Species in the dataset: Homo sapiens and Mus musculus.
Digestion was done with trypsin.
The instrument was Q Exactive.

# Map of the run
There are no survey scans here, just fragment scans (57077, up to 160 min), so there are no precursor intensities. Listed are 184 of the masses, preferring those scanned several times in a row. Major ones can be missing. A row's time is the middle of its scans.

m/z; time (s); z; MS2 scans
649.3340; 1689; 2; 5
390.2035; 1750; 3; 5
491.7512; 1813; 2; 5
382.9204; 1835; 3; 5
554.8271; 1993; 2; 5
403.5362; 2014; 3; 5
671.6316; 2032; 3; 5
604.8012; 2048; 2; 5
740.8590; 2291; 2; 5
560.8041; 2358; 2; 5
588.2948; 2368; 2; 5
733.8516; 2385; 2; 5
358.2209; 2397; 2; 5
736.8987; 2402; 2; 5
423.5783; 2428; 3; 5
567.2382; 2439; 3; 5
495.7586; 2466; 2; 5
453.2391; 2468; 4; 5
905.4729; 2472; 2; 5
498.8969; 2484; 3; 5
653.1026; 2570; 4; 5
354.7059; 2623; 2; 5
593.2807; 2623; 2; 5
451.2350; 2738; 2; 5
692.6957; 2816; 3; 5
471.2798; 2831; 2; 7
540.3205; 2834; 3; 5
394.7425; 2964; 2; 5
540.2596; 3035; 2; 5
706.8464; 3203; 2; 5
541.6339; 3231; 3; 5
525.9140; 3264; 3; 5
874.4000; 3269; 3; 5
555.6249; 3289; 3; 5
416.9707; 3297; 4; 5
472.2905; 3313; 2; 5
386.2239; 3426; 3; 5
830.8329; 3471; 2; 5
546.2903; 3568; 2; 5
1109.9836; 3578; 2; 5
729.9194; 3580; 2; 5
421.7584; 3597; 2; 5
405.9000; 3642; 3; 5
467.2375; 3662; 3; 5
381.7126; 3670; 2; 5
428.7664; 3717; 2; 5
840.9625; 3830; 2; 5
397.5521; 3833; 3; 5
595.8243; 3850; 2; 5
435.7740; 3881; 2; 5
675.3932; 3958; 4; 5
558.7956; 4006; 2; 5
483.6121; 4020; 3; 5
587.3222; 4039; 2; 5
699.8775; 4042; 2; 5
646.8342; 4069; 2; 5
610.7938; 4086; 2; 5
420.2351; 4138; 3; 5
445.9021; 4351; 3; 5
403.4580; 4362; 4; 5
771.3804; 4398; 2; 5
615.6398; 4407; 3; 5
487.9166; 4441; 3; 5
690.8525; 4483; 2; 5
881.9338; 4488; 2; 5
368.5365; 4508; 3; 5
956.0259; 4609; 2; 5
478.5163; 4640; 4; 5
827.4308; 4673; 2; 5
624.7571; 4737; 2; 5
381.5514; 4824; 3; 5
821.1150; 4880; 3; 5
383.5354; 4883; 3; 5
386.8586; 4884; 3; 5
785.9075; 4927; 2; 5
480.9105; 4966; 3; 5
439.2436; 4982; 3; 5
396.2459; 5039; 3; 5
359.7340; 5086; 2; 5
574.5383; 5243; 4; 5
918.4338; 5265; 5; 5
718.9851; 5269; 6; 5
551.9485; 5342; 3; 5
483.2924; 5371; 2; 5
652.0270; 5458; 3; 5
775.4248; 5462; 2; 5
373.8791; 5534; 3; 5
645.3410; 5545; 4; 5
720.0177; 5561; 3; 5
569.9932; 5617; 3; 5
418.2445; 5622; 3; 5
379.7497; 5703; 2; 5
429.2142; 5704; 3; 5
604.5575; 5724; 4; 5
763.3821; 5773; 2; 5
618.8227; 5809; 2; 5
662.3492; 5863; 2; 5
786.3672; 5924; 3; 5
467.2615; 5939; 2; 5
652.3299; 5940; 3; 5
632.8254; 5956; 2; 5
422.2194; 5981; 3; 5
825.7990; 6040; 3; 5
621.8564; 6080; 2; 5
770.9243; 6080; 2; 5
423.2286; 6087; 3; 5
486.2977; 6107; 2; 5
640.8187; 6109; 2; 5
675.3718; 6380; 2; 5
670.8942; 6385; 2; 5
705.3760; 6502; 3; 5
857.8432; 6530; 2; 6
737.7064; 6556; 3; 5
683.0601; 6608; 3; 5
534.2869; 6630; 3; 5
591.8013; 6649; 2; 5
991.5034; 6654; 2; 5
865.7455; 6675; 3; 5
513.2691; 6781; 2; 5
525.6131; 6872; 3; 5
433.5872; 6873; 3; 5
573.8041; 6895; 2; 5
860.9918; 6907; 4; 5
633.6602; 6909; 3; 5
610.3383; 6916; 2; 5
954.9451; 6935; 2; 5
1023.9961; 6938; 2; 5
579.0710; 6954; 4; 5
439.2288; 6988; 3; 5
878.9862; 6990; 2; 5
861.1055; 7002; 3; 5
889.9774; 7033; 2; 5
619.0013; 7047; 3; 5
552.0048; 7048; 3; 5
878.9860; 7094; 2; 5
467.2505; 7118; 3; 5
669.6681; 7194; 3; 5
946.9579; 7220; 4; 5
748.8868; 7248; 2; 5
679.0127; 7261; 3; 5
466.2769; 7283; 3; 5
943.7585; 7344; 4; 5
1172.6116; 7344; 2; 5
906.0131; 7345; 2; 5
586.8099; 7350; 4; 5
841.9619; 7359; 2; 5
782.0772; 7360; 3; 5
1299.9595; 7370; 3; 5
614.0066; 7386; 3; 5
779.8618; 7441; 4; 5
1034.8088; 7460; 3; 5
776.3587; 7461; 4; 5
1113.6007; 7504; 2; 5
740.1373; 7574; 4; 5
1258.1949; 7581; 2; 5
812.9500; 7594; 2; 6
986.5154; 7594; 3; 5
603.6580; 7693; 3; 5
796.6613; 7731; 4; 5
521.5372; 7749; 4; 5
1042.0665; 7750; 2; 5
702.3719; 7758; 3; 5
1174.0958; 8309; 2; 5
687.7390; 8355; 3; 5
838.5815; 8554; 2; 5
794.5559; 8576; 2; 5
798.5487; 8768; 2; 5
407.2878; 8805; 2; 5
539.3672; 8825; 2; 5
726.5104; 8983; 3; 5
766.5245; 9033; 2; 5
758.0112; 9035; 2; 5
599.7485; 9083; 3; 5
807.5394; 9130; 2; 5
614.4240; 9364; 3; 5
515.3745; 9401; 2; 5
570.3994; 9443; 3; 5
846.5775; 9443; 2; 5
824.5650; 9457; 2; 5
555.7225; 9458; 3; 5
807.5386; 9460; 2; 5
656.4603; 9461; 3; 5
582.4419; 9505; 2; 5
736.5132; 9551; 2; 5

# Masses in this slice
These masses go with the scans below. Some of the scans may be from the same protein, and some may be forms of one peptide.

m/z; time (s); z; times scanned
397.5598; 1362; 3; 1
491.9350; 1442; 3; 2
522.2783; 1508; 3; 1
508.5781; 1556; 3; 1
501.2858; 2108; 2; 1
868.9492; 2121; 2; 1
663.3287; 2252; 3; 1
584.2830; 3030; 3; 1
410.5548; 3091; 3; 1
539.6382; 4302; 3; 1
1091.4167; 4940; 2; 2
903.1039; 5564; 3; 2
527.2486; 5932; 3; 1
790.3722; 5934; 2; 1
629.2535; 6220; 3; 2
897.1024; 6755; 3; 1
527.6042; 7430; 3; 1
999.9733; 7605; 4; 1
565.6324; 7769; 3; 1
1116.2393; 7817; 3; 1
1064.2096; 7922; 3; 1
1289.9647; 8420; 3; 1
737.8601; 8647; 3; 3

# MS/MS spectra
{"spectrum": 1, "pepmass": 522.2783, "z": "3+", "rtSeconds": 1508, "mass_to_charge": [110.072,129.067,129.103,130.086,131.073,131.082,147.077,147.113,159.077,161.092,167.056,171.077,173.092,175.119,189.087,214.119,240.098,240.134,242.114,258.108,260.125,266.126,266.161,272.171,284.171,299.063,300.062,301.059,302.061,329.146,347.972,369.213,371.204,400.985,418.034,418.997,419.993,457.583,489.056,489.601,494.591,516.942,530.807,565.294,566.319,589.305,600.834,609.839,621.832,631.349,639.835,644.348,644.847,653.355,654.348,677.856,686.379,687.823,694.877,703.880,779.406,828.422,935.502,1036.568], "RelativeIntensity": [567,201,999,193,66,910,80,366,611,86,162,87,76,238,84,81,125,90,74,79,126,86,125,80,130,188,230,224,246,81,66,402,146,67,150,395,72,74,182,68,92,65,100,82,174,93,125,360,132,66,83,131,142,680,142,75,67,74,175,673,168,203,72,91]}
Peptide call: SATSSASRPHVLSHK (99%)
From: FERM, ARHGEF and pleckstrin domain-containing protein 1 (FARP1, Q9Y4F1)
Explained peaks:
110.072 imm. H
129.103 y1-H2O
130.086 y1-NH3
131.082 a2
147.113 y1
159.077 b2
161.092 int TS-CO
171.077 int TS-H2O
173.092 int AT
189.087 int TS
242.114 b3-H2O
260.125 b3
266.161 y2-H2O
284.171 y2
329.146 b4-H2O
371.204 y3
530.807 y9(2+)
566.319 y10(2+)
589.305 b12-NH3(2+)
600.834 y11-H2O(2+)
609.839 y11(2+)
644.348 y12-H2O(2+)
644.847 y12-NH3(2+)
653.355 y12(2+)
694.877 y13-H2O(2+)
703.880 y13(2+)

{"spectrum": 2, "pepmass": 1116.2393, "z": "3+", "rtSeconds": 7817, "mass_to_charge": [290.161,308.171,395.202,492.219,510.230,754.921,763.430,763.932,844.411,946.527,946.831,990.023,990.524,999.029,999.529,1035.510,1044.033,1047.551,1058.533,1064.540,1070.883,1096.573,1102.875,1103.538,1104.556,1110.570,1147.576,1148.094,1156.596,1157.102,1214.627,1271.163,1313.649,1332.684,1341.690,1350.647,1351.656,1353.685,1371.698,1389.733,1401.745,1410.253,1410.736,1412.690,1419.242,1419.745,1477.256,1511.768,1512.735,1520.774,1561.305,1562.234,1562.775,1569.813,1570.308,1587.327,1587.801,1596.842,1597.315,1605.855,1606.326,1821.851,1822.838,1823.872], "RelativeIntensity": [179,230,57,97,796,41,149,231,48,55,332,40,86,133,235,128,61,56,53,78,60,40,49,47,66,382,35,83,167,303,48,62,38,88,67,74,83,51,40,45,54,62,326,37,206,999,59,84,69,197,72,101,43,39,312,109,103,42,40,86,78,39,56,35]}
Peptide call: HAVSDPSILDSLDLNEDEREVLINNINRR (90%)
From: Eukaryotic translation initiation factor 2 subunit 1 (EIF2S1, P05198)
Explained peaks:
290.161 b3-H2O
308.171 b3
395.202 b4
492.219 b5-H2O
510.230 b5
754.921 y12-NH3(2+)
763.430 y12(2+)
763.932 y12(2+) isotope
990.023 y16-H2O(2+)
990.524 y16-NH3(2+)
999.029 y16(2+)
999.529 y16(2+) isotope
1035.510 b10
1110.570 precursor-NH3(3+)
1148.094 y19-NH3(2+)
1156.596 y19(2+)
1157.102 y19(2+) isotope
1350.647 b13
1351.656 b13 isotope
1410.736 y24-NH3(2+)
1419.242 y24(2+)
1511.768 y26-NH3(2+)
1561.305 y27-NH3(2+)
1569.813 y27(2+)
1821.851 b17

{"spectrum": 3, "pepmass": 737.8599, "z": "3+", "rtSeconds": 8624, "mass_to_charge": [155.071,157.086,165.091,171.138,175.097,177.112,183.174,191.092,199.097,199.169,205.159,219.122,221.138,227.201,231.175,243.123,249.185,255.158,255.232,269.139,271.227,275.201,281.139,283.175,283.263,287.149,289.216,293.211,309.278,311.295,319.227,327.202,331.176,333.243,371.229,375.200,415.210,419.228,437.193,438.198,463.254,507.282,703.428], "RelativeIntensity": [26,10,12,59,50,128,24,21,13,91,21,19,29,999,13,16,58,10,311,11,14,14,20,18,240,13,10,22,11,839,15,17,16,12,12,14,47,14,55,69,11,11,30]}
Peptide call: no reliable match

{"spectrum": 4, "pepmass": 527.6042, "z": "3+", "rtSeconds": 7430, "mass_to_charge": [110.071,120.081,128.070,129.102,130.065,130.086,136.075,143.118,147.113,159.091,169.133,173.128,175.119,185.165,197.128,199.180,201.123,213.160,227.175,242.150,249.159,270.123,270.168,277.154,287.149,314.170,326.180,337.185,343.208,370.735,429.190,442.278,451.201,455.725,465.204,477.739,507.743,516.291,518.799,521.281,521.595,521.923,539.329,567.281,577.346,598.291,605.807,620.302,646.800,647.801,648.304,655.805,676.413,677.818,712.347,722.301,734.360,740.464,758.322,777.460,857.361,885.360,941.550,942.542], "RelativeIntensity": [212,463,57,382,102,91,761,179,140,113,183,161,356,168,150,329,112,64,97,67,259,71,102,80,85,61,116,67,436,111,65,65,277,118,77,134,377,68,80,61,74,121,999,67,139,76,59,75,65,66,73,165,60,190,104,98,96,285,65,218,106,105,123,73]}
Peptide call: LLDAVDTYIPVPAR, carrying a calcium ion in place of two protons (+37.947 Da) at an undetermined site (90%)
From: Elongation factor Tu, mitochondrial (TUFM, P49411)
Explained peaks:
136.075 imm. Y
175.119 y1
199.180 a2
227.175 b2
270.168 y5(2+)
326.180 y3-NH3
343.208 y3
442.278 y4
521.595 precursor-H2O(3+)
521.923 precursor-NH3(3+)
539.329 y5
620.302 y11(2+)
677.818 y12(2+)
734.360 y13(2+)

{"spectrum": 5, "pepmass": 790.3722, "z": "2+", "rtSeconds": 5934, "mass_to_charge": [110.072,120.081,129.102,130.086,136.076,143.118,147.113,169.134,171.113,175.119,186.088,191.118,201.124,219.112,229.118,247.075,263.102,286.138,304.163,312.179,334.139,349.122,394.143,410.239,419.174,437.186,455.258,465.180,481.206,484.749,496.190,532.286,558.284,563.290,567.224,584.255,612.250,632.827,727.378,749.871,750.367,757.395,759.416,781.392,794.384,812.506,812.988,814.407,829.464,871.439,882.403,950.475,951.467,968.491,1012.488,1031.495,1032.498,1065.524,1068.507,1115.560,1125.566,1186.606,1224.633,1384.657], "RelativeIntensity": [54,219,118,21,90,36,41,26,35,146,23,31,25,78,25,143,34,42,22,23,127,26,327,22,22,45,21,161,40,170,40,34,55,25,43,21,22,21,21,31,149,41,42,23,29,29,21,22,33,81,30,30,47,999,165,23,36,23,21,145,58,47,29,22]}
Peptide call: MDFAFPGSTNSLHR (99%)
From: Integrin beta-4 (ITGB4, P16144)
Explained peaks:
110.072 imm. H
120.081 imm. F
175.119 y1
191.118 int FA-CO
201.124 int SL
219.112 int FA
247.075 b2
263.102 int DF
312.179 y2
334.139 int DFA
394.143 b3
437.186 a4
465.180 b4
481.206 int DFAF
484.749 y9(2+)
558.284 y10(2+)
584.255 a5
612.250 b5
727.378 y6
871.439 y8
950.475 y9-H2O
951.467 y9-NH3
968.491 y9
1115.560 y10
1186.606 y11

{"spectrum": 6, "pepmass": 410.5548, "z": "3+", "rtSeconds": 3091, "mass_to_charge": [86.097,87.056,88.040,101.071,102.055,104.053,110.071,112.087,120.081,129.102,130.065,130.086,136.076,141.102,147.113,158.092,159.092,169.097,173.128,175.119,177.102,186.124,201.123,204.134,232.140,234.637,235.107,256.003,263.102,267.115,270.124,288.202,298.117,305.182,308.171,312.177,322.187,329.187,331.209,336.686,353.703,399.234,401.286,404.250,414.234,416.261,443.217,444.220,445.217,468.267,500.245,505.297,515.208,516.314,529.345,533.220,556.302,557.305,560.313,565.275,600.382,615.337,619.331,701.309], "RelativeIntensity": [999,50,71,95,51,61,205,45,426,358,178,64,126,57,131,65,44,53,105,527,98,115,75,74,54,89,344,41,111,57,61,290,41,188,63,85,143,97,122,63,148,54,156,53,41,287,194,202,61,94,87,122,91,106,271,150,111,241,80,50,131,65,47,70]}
Peptide call: DKSDSPAIQLR (99%)
From: Paired amphipathic helix protein Sin3a (SIN3A, Q96ST3)
Explained peaks:
86.097 imm. L/I
88.040 a1
101.071 imm. Q
112.087 imm. R-NH3
158.092 y1-NH3
175.119 y1
267.115 b5(2+)
288.202 y2
399.234 y3-NH3
416.261 y3
515.208 b5-H2O
529.345 y4
533.220 b5
600.382 y5
701.309 b7

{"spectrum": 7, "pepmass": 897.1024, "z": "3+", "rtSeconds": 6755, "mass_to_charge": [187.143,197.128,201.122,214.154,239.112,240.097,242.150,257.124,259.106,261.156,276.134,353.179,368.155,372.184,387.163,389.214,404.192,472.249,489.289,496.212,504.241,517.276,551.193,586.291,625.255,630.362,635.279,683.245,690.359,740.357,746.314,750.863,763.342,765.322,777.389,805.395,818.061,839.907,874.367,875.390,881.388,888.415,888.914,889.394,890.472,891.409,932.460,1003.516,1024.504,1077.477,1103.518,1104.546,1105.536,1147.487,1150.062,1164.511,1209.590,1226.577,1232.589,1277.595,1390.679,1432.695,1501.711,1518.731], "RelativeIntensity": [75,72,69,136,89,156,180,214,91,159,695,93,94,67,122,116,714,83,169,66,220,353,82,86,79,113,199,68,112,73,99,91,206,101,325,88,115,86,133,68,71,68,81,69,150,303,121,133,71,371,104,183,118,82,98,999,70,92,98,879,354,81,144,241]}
Peptide call: QQQQEAWLSSASLQTAFQANHSTK (90%)
From: GRB10-interacting GYF protein 1 (GIGYF1, O75420)
Explained peaks:
239.112 b2-H2O
240.097 b2-NH3
257.124 b2
368.155 b3-NH3
472.249 y4
496.212 b4-NH3
586.291 y5
625.255 b5-NH3
881.388 b7-H2O
891.409 precursor-NH3(3+)
932.460 y8
1024.504 y19(2+)
1104.546 y10
1232.589 y11
1432.695 y13

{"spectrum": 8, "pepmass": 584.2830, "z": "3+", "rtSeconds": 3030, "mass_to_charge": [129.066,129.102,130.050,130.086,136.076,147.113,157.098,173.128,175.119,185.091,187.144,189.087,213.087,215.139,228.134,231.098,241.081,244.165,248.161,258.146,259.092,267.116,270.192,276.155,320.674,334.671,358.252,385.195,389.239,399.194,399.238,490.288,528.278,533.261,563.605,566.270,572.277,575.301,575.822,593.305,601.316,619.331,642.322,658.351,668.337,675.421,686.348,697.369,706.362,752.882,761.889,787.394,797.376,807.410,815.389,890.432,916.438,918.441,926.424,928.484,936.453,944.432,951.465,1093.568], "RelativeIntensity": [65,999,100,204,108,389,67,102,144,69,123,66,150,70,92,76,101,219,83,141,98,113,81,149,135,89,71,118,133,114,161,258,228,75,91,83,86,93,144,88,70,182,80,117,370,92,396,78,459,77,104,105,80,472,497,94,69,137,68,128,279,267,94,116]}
Peptide call: RLEEGTEETSETLEK (99%)
From: Golgin subfamily A member 3 (GOLGA3, Q08378)
Explained peaks:
129.102 y1-H2O
130.086 y1-NH3
147.113 y1
187.144 int TL-CO
189.087 int TS
213.087 int TE-H2O
215.139 int TL
231.098 int TE
241.081 int EE-H2O
258.146 y2-H2O
259.092 int EE
270.192 b2
276.155 y2
334.671 b6-H2O(2+)
389.239 y3
399.194 b7-H2O(2+)
399.238 b3
490.288 y4
528.278 b4
601.316 y5-H2O
619.331 y5
658.351 a6
668.337 b6-H2O
686.348 b6
706.362 y6
787.394 a7
797.376 b7-H2O
807.410 y7
815.389 b7
916.438 a8
918.441 y8-H2O
926.424 b8-H2O
936.453 y8
944.432 b8

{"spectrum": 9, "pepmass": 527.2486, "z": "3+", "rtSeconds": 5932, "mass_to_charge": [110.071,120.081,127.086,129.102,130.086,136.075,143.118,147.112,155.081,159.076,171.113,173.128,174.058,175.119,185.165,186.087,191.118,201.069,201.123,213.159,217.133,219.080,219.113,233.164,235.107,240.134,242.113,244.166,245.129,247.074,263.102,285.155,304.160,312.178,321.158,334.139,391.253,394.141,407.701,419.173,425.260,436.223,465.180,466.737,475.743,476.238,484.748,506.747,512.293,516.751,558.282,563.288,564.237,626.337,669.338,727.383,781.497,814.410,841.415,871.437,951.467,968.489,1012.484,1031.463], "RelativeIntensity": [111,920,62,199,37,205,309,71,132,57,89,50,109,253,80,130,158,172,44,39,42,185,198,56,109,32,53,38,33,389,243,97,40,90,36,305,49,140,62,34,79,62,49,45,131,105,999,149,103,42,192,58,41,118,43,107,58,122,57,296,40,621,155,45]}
The same neutral mass as scan 5, in a different charge state and at about the same time. Recurring here: that scan's b4, y1, y2, y6, y8, y9, y9(2+) and y10(2+).
Peptide call: MDFAFPGSTNSLHR (99%)
From: Integrin beta-4 (ITGB4, P16144)
Explained peaks:
110.071 imm. H
120.081 imm. F
127.086 int PG-CO
155.081 int PG
173.128 int SL-CO
175.119 y1
191.118 int FA-CO
201.123 int SL
217.133 int FP-CO
219.080 a2
219.113 int FA
235.107 int DF-CO
242.113 int PGS
245.129 int FP
247.074 b2
263.102 int DF
312.178 y2
334.139 int DFA
394.141 b3
425.260 y3
436.223 y8(2+)
465.180 b4
475.743 y9-H2O(2+)
476.238 y9-NH3(2+)
484.748 y9(2+)
512.293 y4
558.282 y10(2+)
626.337 y5
727.383 y6
814.410 y7
871.437 y8
951.467 y9-NH3
968.489 y9

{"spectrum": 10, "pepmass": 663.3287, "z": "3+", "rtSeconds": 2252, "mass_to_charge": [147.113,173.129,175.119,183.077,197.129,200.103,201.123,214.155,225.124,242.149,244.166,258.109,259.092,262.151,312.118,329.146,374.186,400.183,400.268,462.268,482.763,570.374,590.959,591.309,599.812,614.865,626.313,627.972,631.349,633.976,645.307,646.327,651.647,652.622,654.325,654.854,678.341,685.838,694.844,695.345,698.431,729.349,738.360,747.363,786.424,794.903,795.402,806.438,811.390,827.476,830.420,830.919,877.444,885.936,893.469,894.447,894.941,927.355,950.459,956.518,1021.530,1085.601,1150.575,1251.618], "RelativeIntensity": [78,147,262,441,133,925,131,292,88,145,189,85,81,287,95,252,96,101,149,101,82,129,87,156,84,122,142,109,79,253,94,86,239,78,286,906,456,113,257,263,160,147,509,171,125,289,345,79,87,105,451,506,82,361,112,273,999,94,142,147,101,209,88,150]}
Peptide call: AQEALSHTEQSKSELSSR (99%)
From: Huntingtin-interacting protein 1-related protein (HIP1R, O75146)
Explained peaks:
173.129 int LS-CO
175.119 y1
183.077 b2-NH3
200.103 b2
201.123 int LS
258.109 int QE
262.151 y2
312.118 b3-NH3
329.146 b3
400.183 b4
462.268 y4
591.309 y5
626.313 y11(2+)
678.341 y6
685.838 y12-H2O(2+)
694.844 y12(2+)
695.345 y12(2+) isotope
729.349 y13-H2O(2+)
738.360 y13(2+)
794.903 y14(2+)
795.402 y14(2+) isotope
806.438 y7
811.390 b15-H2O(2+)
830.420 y15(2+)
830.919 y15(2+) isotope
885.936 y16-H2O(2+)
893.469 y8
894.941 y16(2+)
950.459 y17-NH3(2+)
1021.530 y9
1150.575 y10
1251.618 y11
Looks chimeric with: QLEEEQAVRPK, 2+, precursor 663.85. Ions: y1 147.113, b2 242.149, y2 244.166, y3 400.268, y5 570.374, y6 698.431, y7 827.476, y8 956.518

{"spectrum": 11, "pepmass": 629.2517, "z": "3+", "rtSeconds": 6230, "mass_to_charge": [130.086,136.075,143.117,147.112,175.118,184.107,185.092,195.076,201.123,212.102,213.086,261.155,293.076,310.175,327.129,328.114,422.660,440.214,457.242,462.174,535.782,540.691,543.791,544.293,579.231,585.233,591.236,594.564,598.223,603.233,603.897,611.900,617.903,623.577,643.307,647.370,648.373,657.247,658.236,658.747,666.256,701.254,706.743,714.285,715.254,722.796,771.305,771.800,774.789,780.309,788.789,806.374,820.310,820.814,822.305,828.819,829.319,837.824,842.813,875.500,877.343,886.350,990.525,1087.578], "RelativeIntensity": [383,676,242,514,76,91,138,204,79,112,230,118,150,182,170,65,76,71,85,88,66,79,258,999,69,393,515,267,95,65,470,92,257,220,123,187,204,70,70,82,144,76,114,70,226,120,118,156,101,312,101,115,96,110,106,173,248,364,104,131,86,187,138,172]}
Peptide call: not identified

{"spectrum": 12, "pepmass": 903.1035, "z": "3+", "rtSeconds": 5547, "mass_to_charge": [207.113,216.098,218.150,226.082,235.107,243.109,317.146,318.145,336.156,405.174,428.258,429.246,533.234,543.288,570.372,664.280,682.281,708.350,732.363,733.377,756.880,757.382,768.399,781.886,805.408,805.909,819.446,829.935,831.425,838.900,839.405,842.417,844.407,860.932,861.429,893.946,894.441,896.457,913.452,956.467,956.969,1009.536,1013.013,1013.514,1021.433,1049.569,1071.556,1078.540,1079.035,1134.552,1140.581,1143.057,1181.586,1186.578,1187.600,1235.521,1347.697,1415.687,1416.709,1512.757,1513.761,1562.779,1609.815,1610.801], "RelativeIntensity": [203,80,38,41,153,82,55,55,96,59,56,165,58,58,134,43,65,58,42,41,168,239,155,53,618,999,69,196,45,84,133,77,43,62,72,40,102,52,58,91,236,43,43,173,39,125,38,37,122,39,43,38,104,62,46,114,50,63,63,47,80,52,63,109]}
Peptide call: SFTSQMLSSQPPPHGDLGAPQNPNAK at M+1 (70%); else SFTSQMLSSQ[+0.9840]PPPHGDLGAPQNPNAK (20%)
A deamidated peptide is hard to tell from a heavier isotope of the unmodified one.
From: Integrin beta-4 (ITGB4, P16144)
Explained peaks, taking the likeliest candidate:
207.113 a2
218.150 y2
235.107 b2
317.146 int TSQ
318.145 b3-H2O
336.156 b3
405.174 b4-H2O
429.246 y4
533.234 b5-H2O
543.288 y5
664.280 b6-H2O
682.281 b6
708.350 y14(2+)
756.880 y15(2+)
757.382 y15(2+) isotope
768.399 y7
805.408 y16(2+)
805.909 y16(2+) isotope
860.932 y17-NH3(2+)
861.429 y17-NH3(2+) isotope
896.457 y9
956.467 y19(2+)
956.969 y19(2+) isotope
1009.536 y10
1013.013 y20(2+)
1013.514 y20(2+) isotope
1078.540 y21(2+)
1079.035 y21(2+) isotope
1181.586 y12
1415.687 y14
1512.757 y15
1513.761 y15 isotope
1609.815 y16

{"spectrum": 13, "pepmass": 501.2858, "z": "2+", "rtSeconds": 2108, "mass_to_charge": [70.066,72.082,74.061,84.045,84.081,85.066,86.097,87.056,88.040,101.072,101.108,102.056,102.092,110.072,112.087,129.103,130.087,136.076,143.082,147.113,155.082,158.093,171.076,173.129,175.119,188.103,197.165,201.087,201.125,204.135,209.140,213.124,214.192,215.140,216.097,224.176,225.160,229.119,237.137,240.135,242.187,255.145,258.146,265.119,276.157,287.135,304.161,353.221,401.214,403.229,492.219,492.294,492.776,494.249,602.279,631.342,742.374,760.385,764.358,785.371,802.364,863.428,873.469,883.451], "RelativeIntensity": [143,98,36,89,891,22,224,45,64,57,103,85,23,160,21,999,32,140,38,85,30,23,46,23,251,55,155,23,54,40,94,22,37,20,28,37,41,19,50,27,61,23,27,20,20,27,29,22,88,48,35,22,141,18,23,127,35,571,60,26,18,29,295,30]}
Peptide call: KIEEVVER (99%)
From: Aldehyde dehydrogenase X, mitochondrial (ALDH1B1, P30837)
Explained peaks:
72.082 imm. V
84.045 imm. E-H2O
84.081 imm. K-NH3
86.097 imm. L/I
101.108 a1
102.056 imm. E
112.087 imm. R-NH3
158.093 y1-NH3
175.119 y1
214.192 a2
224.176 b2-H2O
225.160 b2-NH3
242.187 b2
287.135 y2-NH3
304.161 y2
353.221 b3-H2O
403.229 y3
492.776 precursor-NH3(2+)
631.342 y5
742.374 y6-H2O
760.385 y6
873.469 y7

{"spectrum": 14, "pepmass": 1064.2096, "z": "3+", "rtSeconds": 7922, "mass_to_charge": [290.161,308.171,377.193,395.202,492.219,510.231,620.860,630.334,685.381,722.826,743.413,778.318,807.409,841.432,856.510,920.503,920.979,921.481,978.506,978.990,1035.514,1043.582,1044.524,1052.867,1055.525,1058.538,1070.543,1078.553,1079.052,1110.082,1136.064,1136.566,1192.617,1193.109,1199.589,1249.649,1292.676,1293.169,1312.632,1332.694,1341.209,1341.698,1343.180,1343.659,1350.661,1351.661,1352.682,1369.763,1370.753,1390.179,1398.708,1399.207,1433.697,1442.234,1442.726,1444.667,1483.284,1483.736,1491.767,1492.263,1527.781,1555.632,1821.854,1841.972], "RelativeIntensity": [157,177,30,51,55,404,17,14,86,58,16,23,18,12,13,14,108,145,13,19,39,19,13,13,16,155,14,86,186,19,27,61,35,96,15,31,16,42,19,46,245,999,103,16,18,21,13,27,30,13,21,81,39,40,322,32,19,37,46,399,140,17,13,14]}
Compared with scan 2, this peptide measures about 156.09 Da lighter. The peaks in common include that scan's b3, b4, b5, b10, b13 and b17. Shifted by that mass, divided by the ion's charge: scan 2's y12(2+) to 685.381 (y11(2+) here), y16(2+) to 920.979 (y15(2+) here), y19(2+) to 1078.553 (y18(2+) here), y24(2+) to 1341.209 (y23(2+) here), y27(2+) to 1491.767 (y26(2+) here).
Peptide call: HAVSDPSILDSLDLNEDEREVLINNINR (99%)
From: Eukaryotic translation initiation factor 2 subunit 1 (EIF2S1, P05198)
Explained peaks:
290.161 b3-H2O
308.171 b3
377.193 b4-H2O
395.202 b4
492.219 b5-H2O
510.231 b5
620.860 y10(2+)
630.334 y5
685.381 y11(2+)
743.413 y6
807.409 b8
856.510 y7
920.979 y15(2+)
921.481 y15(2+) isotope
978.506 y16(2+)
1035.514 b10
1058.538 precursor-NH3(3+)
1078.553 y18(2+)
1079.052 y18(2+) isotope
1136.064 y19(2+)
1136.566 y19(2+) isotope
1192.617 y20(2+)
1193.109 y20(2+) isotope
1292.676 y22(2+)
1293.169 y22(2+) isotope
1332.694 y23-NH3(2+)
1341.209 y23(2+)
1350.661 b13
1351.661 b13 isotope
1369.763 y11
1390.179 y24-NH3(2+)
1398.708 y24(2+)
1433.697 y25-NH3(2+)
1442.234 y25(2+)
1442.726 b26-H2O(2+)
1491.767 y26(2+)
1821.854 b17

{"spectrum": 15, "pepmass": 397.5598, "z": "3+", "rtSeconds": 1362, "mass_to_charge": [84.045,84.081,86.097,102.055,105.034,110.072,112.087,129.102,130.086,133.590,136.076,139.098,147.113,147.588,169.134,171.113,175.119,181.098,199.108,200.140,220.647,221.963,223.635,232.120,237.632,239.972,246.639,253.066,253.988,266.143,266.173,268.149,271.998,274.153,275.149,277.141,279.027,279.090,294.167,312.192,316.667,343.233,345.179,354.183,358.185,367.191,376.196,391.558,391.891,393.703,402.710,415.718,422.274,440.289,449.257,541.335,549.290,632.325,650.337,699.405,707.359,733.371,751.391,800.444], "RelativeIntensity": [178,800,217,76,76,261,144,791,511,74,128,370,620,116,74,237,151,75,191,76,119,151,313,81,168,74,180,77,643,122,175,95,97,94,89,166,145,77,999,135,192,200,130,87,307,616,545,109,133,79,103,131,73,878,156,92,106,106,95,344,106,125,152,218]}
Peptide call: RHPTGTTPPVK (99%)
From: Paired amphipathic helix protein Sin3a (SIN3A, Q96ST3)
Explained peaks:
84.081 imm. K-NH3
110.072 imm. H
112.087 imm. R-NH3
129.102 y1-H2O
130.086 y1-NH3
147.113 y1
147.588 b2(2+)
171.113 int PT-CO
181.098 int PT-H2O
199.108 int PT
220.647 y4(2+)
237.632 b4-H2O(2+)
246.639 b4(2+)
266.143 b5-H2O(2+)
266.173 a2
275.149 b5(2+)
277.141 b2-NH3
294.167 b2
316.667 b6-H2O(2+)
343.233 y3
367.191 b7-H2O(2+)
376.196 b7(2+)
391.558 precursor-H2O(3+)
391.891 precursor-H2O(3+) isotope
415.718 b8-H2O(2+)
422.274 y4-H2O
440.289 y4
449.257 y9(2+)
541.335 y5
549.290 b5
632.325 b6-H2O
650.337 b6
699.405 y7
733.371 b7-H2O
751.391 b7
800.444 y8

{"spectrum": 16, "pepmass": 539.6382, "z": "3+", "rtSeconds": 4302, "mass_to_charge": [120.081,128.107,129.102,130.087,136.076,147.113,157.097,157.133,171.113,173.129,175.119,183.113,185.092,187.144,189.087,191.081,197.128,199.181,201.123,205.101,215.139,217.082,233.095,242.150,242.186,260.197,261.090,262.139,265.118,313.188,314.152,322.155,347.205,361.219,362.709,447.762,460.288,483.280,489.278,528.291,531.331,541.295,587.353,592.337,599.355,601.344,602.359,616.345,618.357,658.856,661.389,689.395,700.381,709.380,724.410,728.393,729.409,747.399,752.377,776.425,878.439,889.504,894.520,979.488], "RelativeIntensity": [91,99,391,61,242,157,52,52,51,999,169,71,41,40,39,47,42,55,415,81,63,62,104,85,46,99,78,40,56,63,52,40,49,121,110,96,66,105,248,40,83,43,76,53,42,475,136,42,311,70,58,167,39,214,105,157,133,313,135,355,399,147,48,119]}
Peptide call: LKASQAEISSLQSVR (99%)
From: Golgin subfamily A member 3 (GOLGA3, Q08378)
Explained peaks:
175.119 y1
242.186 b2
361.219 y3
489.278 y4
599.355 b6
602.359 y5
689.395 y6
728.393 b7
776.425 y7
889.504 y8

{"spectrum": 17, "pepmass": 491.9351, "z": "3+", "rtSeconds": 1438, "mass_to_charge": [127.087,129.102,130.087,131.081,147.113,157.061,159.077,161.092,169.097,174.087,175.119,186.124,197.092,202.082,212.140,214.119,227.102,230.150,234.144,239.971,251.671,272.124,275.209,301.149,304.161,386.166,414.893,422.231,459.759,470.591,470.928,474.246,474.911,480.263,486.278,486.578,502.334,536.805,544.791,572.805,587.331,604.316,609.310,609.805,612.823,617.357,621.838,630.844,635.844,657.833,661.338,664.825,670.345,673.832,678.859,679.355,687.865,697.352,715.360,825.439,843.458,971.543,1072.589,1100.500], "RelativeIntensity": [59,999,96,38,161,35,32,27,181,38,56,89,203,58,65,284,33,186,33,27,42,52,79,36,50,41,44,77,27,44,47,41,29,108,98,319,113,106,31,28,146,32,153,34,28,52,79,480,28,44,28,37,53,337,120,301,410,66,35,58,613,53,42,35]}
Peptide call: VNSTTKPEDGGLKK (99%)
From: DDB1- and CUL4-associated factor 1 (DCAF1, Q9Y4B6)
Explained peaks:
129.102 y1-H2O
130.087 y1-NH3
147.113 y1
174.087 int NS-CO
186.124 a2
197.092 b2-NH3
202.082 int NS
212.140 int TK-H2O
214.119 b2
227.102 int PE
230.150 int TK
251.671 y5(2+)
275.209 y2
301.149 b3
422.231 y8(2+)
486.278 y9(2+)
502.334 y5
536.805 y10(2+)
587.331 y11(2+)
617.357 y6
621.838 y12-H2O(2+)
630.844 y12(2+)
678.859 y13-H2O(2+)
679.355 y13-NH3(2+)
687.865 y13(2+)
825.439 y8-H2O
843.458 y8
971.543 y9
1072.589 y10

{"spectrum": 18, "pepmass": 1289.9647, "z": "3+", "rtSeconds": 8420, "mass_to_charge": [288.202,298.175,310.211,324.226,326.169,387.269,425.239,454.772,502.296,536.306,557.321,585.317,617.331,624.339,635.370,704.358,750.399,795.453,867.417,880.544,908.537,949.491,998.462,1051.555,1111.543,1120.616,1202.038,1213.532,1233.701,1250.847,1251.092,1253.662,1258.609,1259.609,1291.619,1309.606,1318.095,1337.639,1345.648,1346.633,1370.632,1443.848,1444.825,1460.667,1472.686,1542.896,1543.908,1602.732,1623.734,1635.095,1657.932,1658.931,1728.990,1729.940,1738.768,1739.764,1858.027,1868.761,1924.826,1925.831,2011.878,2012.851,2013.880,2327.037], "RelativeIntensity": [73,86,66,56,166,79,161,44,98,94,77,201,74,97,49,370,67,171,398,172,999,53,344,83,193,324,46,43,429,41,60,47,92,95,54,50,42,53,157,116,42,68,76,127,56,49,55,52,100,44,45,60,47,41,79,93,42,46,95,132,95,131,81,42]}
Peptide call: RPMSIPIIPDIPIVDAQSGEDYDSFLMYSDDVLR (99%)
From: Integrin beta-4 (ITGB4, P16144)
Explained peaks:
288.202 y2
298.175 int SIP
310.211 int PIV
324.226 int IPI
326.169 int IPD
387.269 y3
425.239 int PIVD
454.772 b8(2+)
502.296 y4
536.306 int PIIPD
557.321 a5
585.317 b5
617.331 y5
624.339 int PIVDAQ
704.358 y6
795.453 b7
867.417 y7
880.544 a8
908.537 b8
998.462 y8
1111.543 y9
1120.616 b10
1233.701 b11
1258.609 y10
1259.609 y10 isotope
1318.095 y23(2+)
1345.648 y11
1443.848 b13
1460.667 y12
1542.896 b14
1543.908 b14 isotope
1623.734 y13
1657.932 b15
1658.931 b15 isotope
1738.768 y14
1739.764 y14 isotope
1924.826 y16
1925.831 y16 isotope
2011.878 y17

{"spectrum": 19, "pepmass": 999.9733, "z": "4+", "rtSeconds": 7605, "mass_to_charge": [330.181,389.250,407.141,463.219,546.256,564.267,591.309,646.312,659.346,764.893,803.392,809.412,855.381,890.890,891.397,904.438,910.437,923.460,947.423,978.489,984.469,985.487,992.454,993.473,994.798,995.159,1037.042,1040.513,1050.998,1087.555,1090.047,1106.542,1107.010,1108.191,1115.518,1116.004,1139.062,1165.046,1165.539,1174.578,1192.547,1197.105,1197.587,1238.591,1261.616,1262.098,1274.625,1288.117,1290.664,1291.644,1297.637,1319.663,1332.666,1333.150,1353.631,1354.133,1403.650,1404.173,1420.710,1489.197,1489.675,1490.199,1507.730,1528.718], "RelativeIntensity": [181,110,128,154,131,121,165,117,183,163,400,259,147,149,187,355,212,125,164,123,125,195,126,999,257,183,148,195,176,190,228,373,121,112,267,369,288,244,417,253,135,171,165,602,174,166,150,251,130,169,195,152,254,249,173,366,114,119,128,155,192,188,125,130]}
Peptide call: FTVDTISAGQGDVMVFVEDPEGNKEEAQVTPDSDKNK (90%)
From: Filamin-B (FLNB, O75369)
Explained peaks:
330.181 b3-H2O
389.250 y3
463.219 b4
546.256 b5-H2O
564.267 b5
591.309 y5
659.346 b6-H2O
803.392 y7
904.438 y8
984.469 y18-H2O(2+)
985.487 y9-H2O
993.473 y18(2+)
1050.998 y19(2+)
1107.010 y20-NH3(2+)
1115.518 y20(2+)
1165.046 y21(2+)
1165.539 y21(2+) isotope
1192.547 b12
1238.591 y22(2+)
1288.117 y23(2+)
1353.631 y24(2+)
1354.133 y24(2+) isotope
1489.197 y27(2+)

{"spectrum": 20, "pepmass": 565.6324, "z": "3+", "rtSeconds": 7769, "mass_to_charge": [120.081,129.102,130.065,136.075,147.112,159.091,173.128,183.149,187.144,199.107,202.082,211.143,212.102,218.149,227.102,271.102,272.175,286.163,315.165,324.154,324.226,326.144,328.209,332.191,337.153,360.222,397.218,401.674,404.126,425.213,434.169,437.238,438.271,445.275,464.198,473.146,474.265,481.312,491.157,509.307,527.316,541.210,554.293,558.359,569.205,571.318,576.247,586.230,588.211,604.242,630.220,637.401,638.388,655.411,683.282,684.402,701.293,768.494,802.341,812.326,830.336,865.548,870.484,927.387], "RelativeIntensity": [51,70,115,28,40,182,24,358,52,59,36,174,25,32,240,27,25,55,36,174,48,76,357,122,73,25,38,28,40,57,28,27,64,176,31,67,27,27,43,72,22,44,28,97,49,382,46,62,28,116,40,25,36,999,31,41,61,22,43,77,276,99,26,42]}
Peptide call: none found

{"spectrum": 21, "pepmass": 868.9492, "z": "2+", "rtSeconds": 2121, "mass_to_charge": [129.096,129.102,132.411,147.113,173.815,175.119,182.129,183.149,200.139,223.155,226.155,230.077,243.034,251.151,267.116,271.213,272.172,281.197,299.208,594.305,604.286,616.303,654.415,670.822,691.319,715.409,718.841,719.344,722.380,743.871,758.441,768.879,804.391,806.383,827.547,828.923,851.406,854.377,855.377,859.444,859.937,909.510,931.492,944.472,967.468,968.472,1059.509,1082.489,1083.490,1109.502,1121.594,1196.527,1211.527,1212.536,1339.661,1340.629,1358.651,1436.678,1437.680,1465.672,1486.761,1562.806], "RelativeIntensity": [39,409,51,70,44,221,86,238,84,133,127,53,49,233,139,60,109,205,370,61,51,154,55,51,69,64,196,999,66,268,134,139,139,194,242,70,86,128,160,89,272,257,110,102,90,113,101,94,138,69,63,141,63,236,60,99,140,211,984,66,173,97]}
Peptide call: HLKAEVDAEKPGATDR (90%)
From: Rho guanine nucleotide exchange factor 1 (ARHGEF1, Q92888)
Explained peaks:
175.119 y1
223.155 a2
251.151 b2
616.303 y6
670.822 y13-H2O(2+)
743.871 y14(2+)
859.937 precursor-H2O(2+)
944.472 y9
1059.509 y10
1121.594 b10
1340.629 y13-H2O
1358.651 y13
1486.761 y14
1562.806 b15

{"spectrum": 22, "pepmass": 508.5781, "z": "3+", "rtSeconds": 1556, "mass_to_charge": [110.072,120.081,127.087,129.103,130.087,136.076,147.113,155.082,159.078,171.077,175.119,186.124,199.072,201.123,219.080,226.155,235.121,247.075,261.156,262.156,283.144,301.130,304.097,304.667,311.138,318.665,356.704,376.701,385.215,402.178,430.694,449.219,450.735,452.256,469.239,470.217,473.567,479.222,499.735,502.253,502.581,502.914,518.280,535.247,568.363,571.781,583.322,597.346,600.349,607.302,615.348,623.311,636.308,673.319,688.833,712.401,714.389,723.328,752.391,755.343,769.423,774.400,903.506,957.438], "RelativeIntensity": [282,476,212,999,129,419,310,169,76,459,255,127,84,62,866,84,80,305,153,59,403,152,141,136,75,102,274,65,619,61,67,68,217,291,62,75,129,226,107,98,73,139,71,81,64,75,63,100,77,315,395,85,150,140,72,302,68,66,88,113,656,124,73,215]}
Peptide call: FYAGKPHSTGSSER (99%)
From: PH domain leucine-rich repeat-containing protein phosphatase 1 (PHLPP1, O60346)
Explained peaks:
110.072 imm. H
120.081 imm. F
136.076 imm. Y
175.119 y1
283.144 a2
311.138 b2
430.694 y8(2+)
470.217 y9-H2O(2+)
479.222 y9(2+)
502.581 precursor-H2O(3+)
535.247 y5
571.781 y11(2+)
607.302 y12(2+)
688.833 y13(2+)
723.328 y7
957.438 y9

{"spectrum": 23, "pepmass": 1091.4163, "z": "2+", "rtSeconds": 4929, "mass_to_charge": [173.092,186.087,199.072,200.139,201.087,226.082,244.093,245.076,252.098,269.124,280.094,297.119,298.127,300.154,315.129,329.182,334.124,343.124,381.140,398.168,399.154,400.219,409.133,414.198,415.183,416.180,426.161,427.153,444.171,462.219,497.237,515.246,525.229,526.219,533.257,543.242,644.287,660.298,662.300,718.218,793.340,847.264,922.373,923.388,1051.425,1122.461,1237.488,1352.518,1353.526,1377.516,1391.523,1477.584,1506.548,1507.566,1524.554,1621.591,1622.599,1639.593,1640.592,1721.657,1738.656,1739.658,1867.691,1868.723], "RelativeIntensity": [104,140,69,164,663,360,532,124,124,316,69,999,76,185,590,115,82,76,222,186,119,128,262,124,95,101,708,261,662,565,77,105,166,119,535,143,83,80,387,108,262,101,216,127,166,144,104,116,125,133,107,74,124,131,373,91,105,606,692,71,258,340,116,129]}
Peptide call: ENAEVDGDDDAEEMEAKAED (99%)
From: Eukaryotic translation initiation factor 2 subunit 1 (EIF2S1, P05198)
Explained peaks:
173.092 int AE-CO
186.087 int NA
200.139 int AK
201.087 int AE
226.082 b2-H2O
244.093 b2
245.076 y2-H2O
297.119 b3-H2O
300.154 int AEV
315.129 b3
329.182 int EAK
334.124 y3
400.219 int EAKA
414.198 int NAEV
415.183 int AEVD
416.180 a4
426.161 b4-H2O
444.171 b4
462.219 y4
515.246 y5-H2O
525.229 b5-H2O
526.219 b5-NH3
533.257 y5
543.242 b5
644.287 y6-H2O
662.300 y6
793.340 y7
922.373 y8
1051.425 y9
1122.461 y10
1237.488 y11
1352.518 y12
1353.526 y12 isotope
1506.548 y14-H2O
1524.554 y14
1621.591 y15-H2O
1622.599 y15-H2O isotope
1639.593 y15
1640.592 y15 isotope
1738.656 y16
1739.658 y16 isotope
1867.691 y17

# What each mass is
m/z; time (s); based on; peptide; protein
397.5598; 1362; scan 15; RHPTGTTPPVK; SIN3A
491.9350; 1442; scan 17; VNSTTKPEDGGLKK; DCAF1
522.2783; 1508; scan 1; SATSSASRPHVLSHK; FARP1
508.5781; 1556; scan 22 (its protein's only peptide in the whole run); FYAGKPHSTGSSER; PHLPP1 (rests on one peptide)
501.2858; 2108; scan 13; KIEEVVER; ALDH1B1
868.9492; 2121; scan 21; HLKAEVDAEKPGATDR; ARHGEF1
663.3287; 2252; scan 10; AQEALSHTEQSKSELSSR; HIP1R
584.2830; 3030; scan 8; RLEEGTEETSETLEK; GOLGA3
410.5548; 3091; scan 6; DKSDSPAIQLR; SIN3A
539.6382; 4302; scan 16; LKASQAEISSLQSVR; GOLGA3
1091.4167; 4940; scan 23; ENAEVDGDDDAEEMEAKAED; EIF2S1
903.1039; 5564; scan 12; SFTSQMLSSQPPPHGDLGAPQNPNAK at M+1 (uncertain); ITGB4
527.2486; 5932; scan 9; MDFAFPGSTNSLHR; ITGB4
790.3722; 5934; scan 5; MDFAFPGSTNSLHR; ITGB4
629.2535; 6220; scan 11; unlabelled; -
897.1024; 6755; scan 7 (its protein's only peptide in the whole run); QQQQEAWLSSASLQTAFQANHSTK; GIGYF1 (rests on one peptide)
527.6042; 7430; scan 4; LLDAVDTYIPVPAR plus a calcium ion in place of two protons (+37.947 Da), site not determined; TUFM
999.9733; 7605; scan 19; FTVDTISAGQGDVMVFVEDPEGNKEEAQVTPDSDKNK; FLNB
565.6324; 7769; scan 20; unlabelled; -
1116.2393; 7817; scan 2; HAVSDPSILDSLDLNEDEREVLINNINRR; EIF2S1
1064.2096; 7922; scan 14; HAVSDPSILDSLDLNEDEREVLINNINR; EIF2S1
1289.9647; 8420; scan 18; RPMSIPIIPDIPIVDAQSGEDYDSFLMYSDDVLR; ITGB4
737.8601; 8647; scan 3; unlabelled; -

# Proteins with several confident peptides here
- Scans 2, 14 and 23: 3 peptides of Eukaryotic translation initiation factor 2 subunit 1 (EIF2S1, P05198). These scans cover residues 155-183 and 296-315 of its 315 residues.
- Scans 5, 9, 12 and 18: 3 peptides of Integrin beta-4 (ITGB4, P16144). These scans cover residues 1111-1136, 1322-1355 and 1447-1460 of its 1822 residues.
- Scans 6 and 15: 2 peptides of Paired amphipathic helix protein Sin3a (SIN3A, Q96ST3). These scans cover residues 429-439 and 936-946 of its 1273 residues.
- Scans 8 and 16: 2 peptides of Golgin subfamily A member 3 (GOLGA3, Q08378). These scans cover residues 561-575 and 798-812 of its 1498 residues.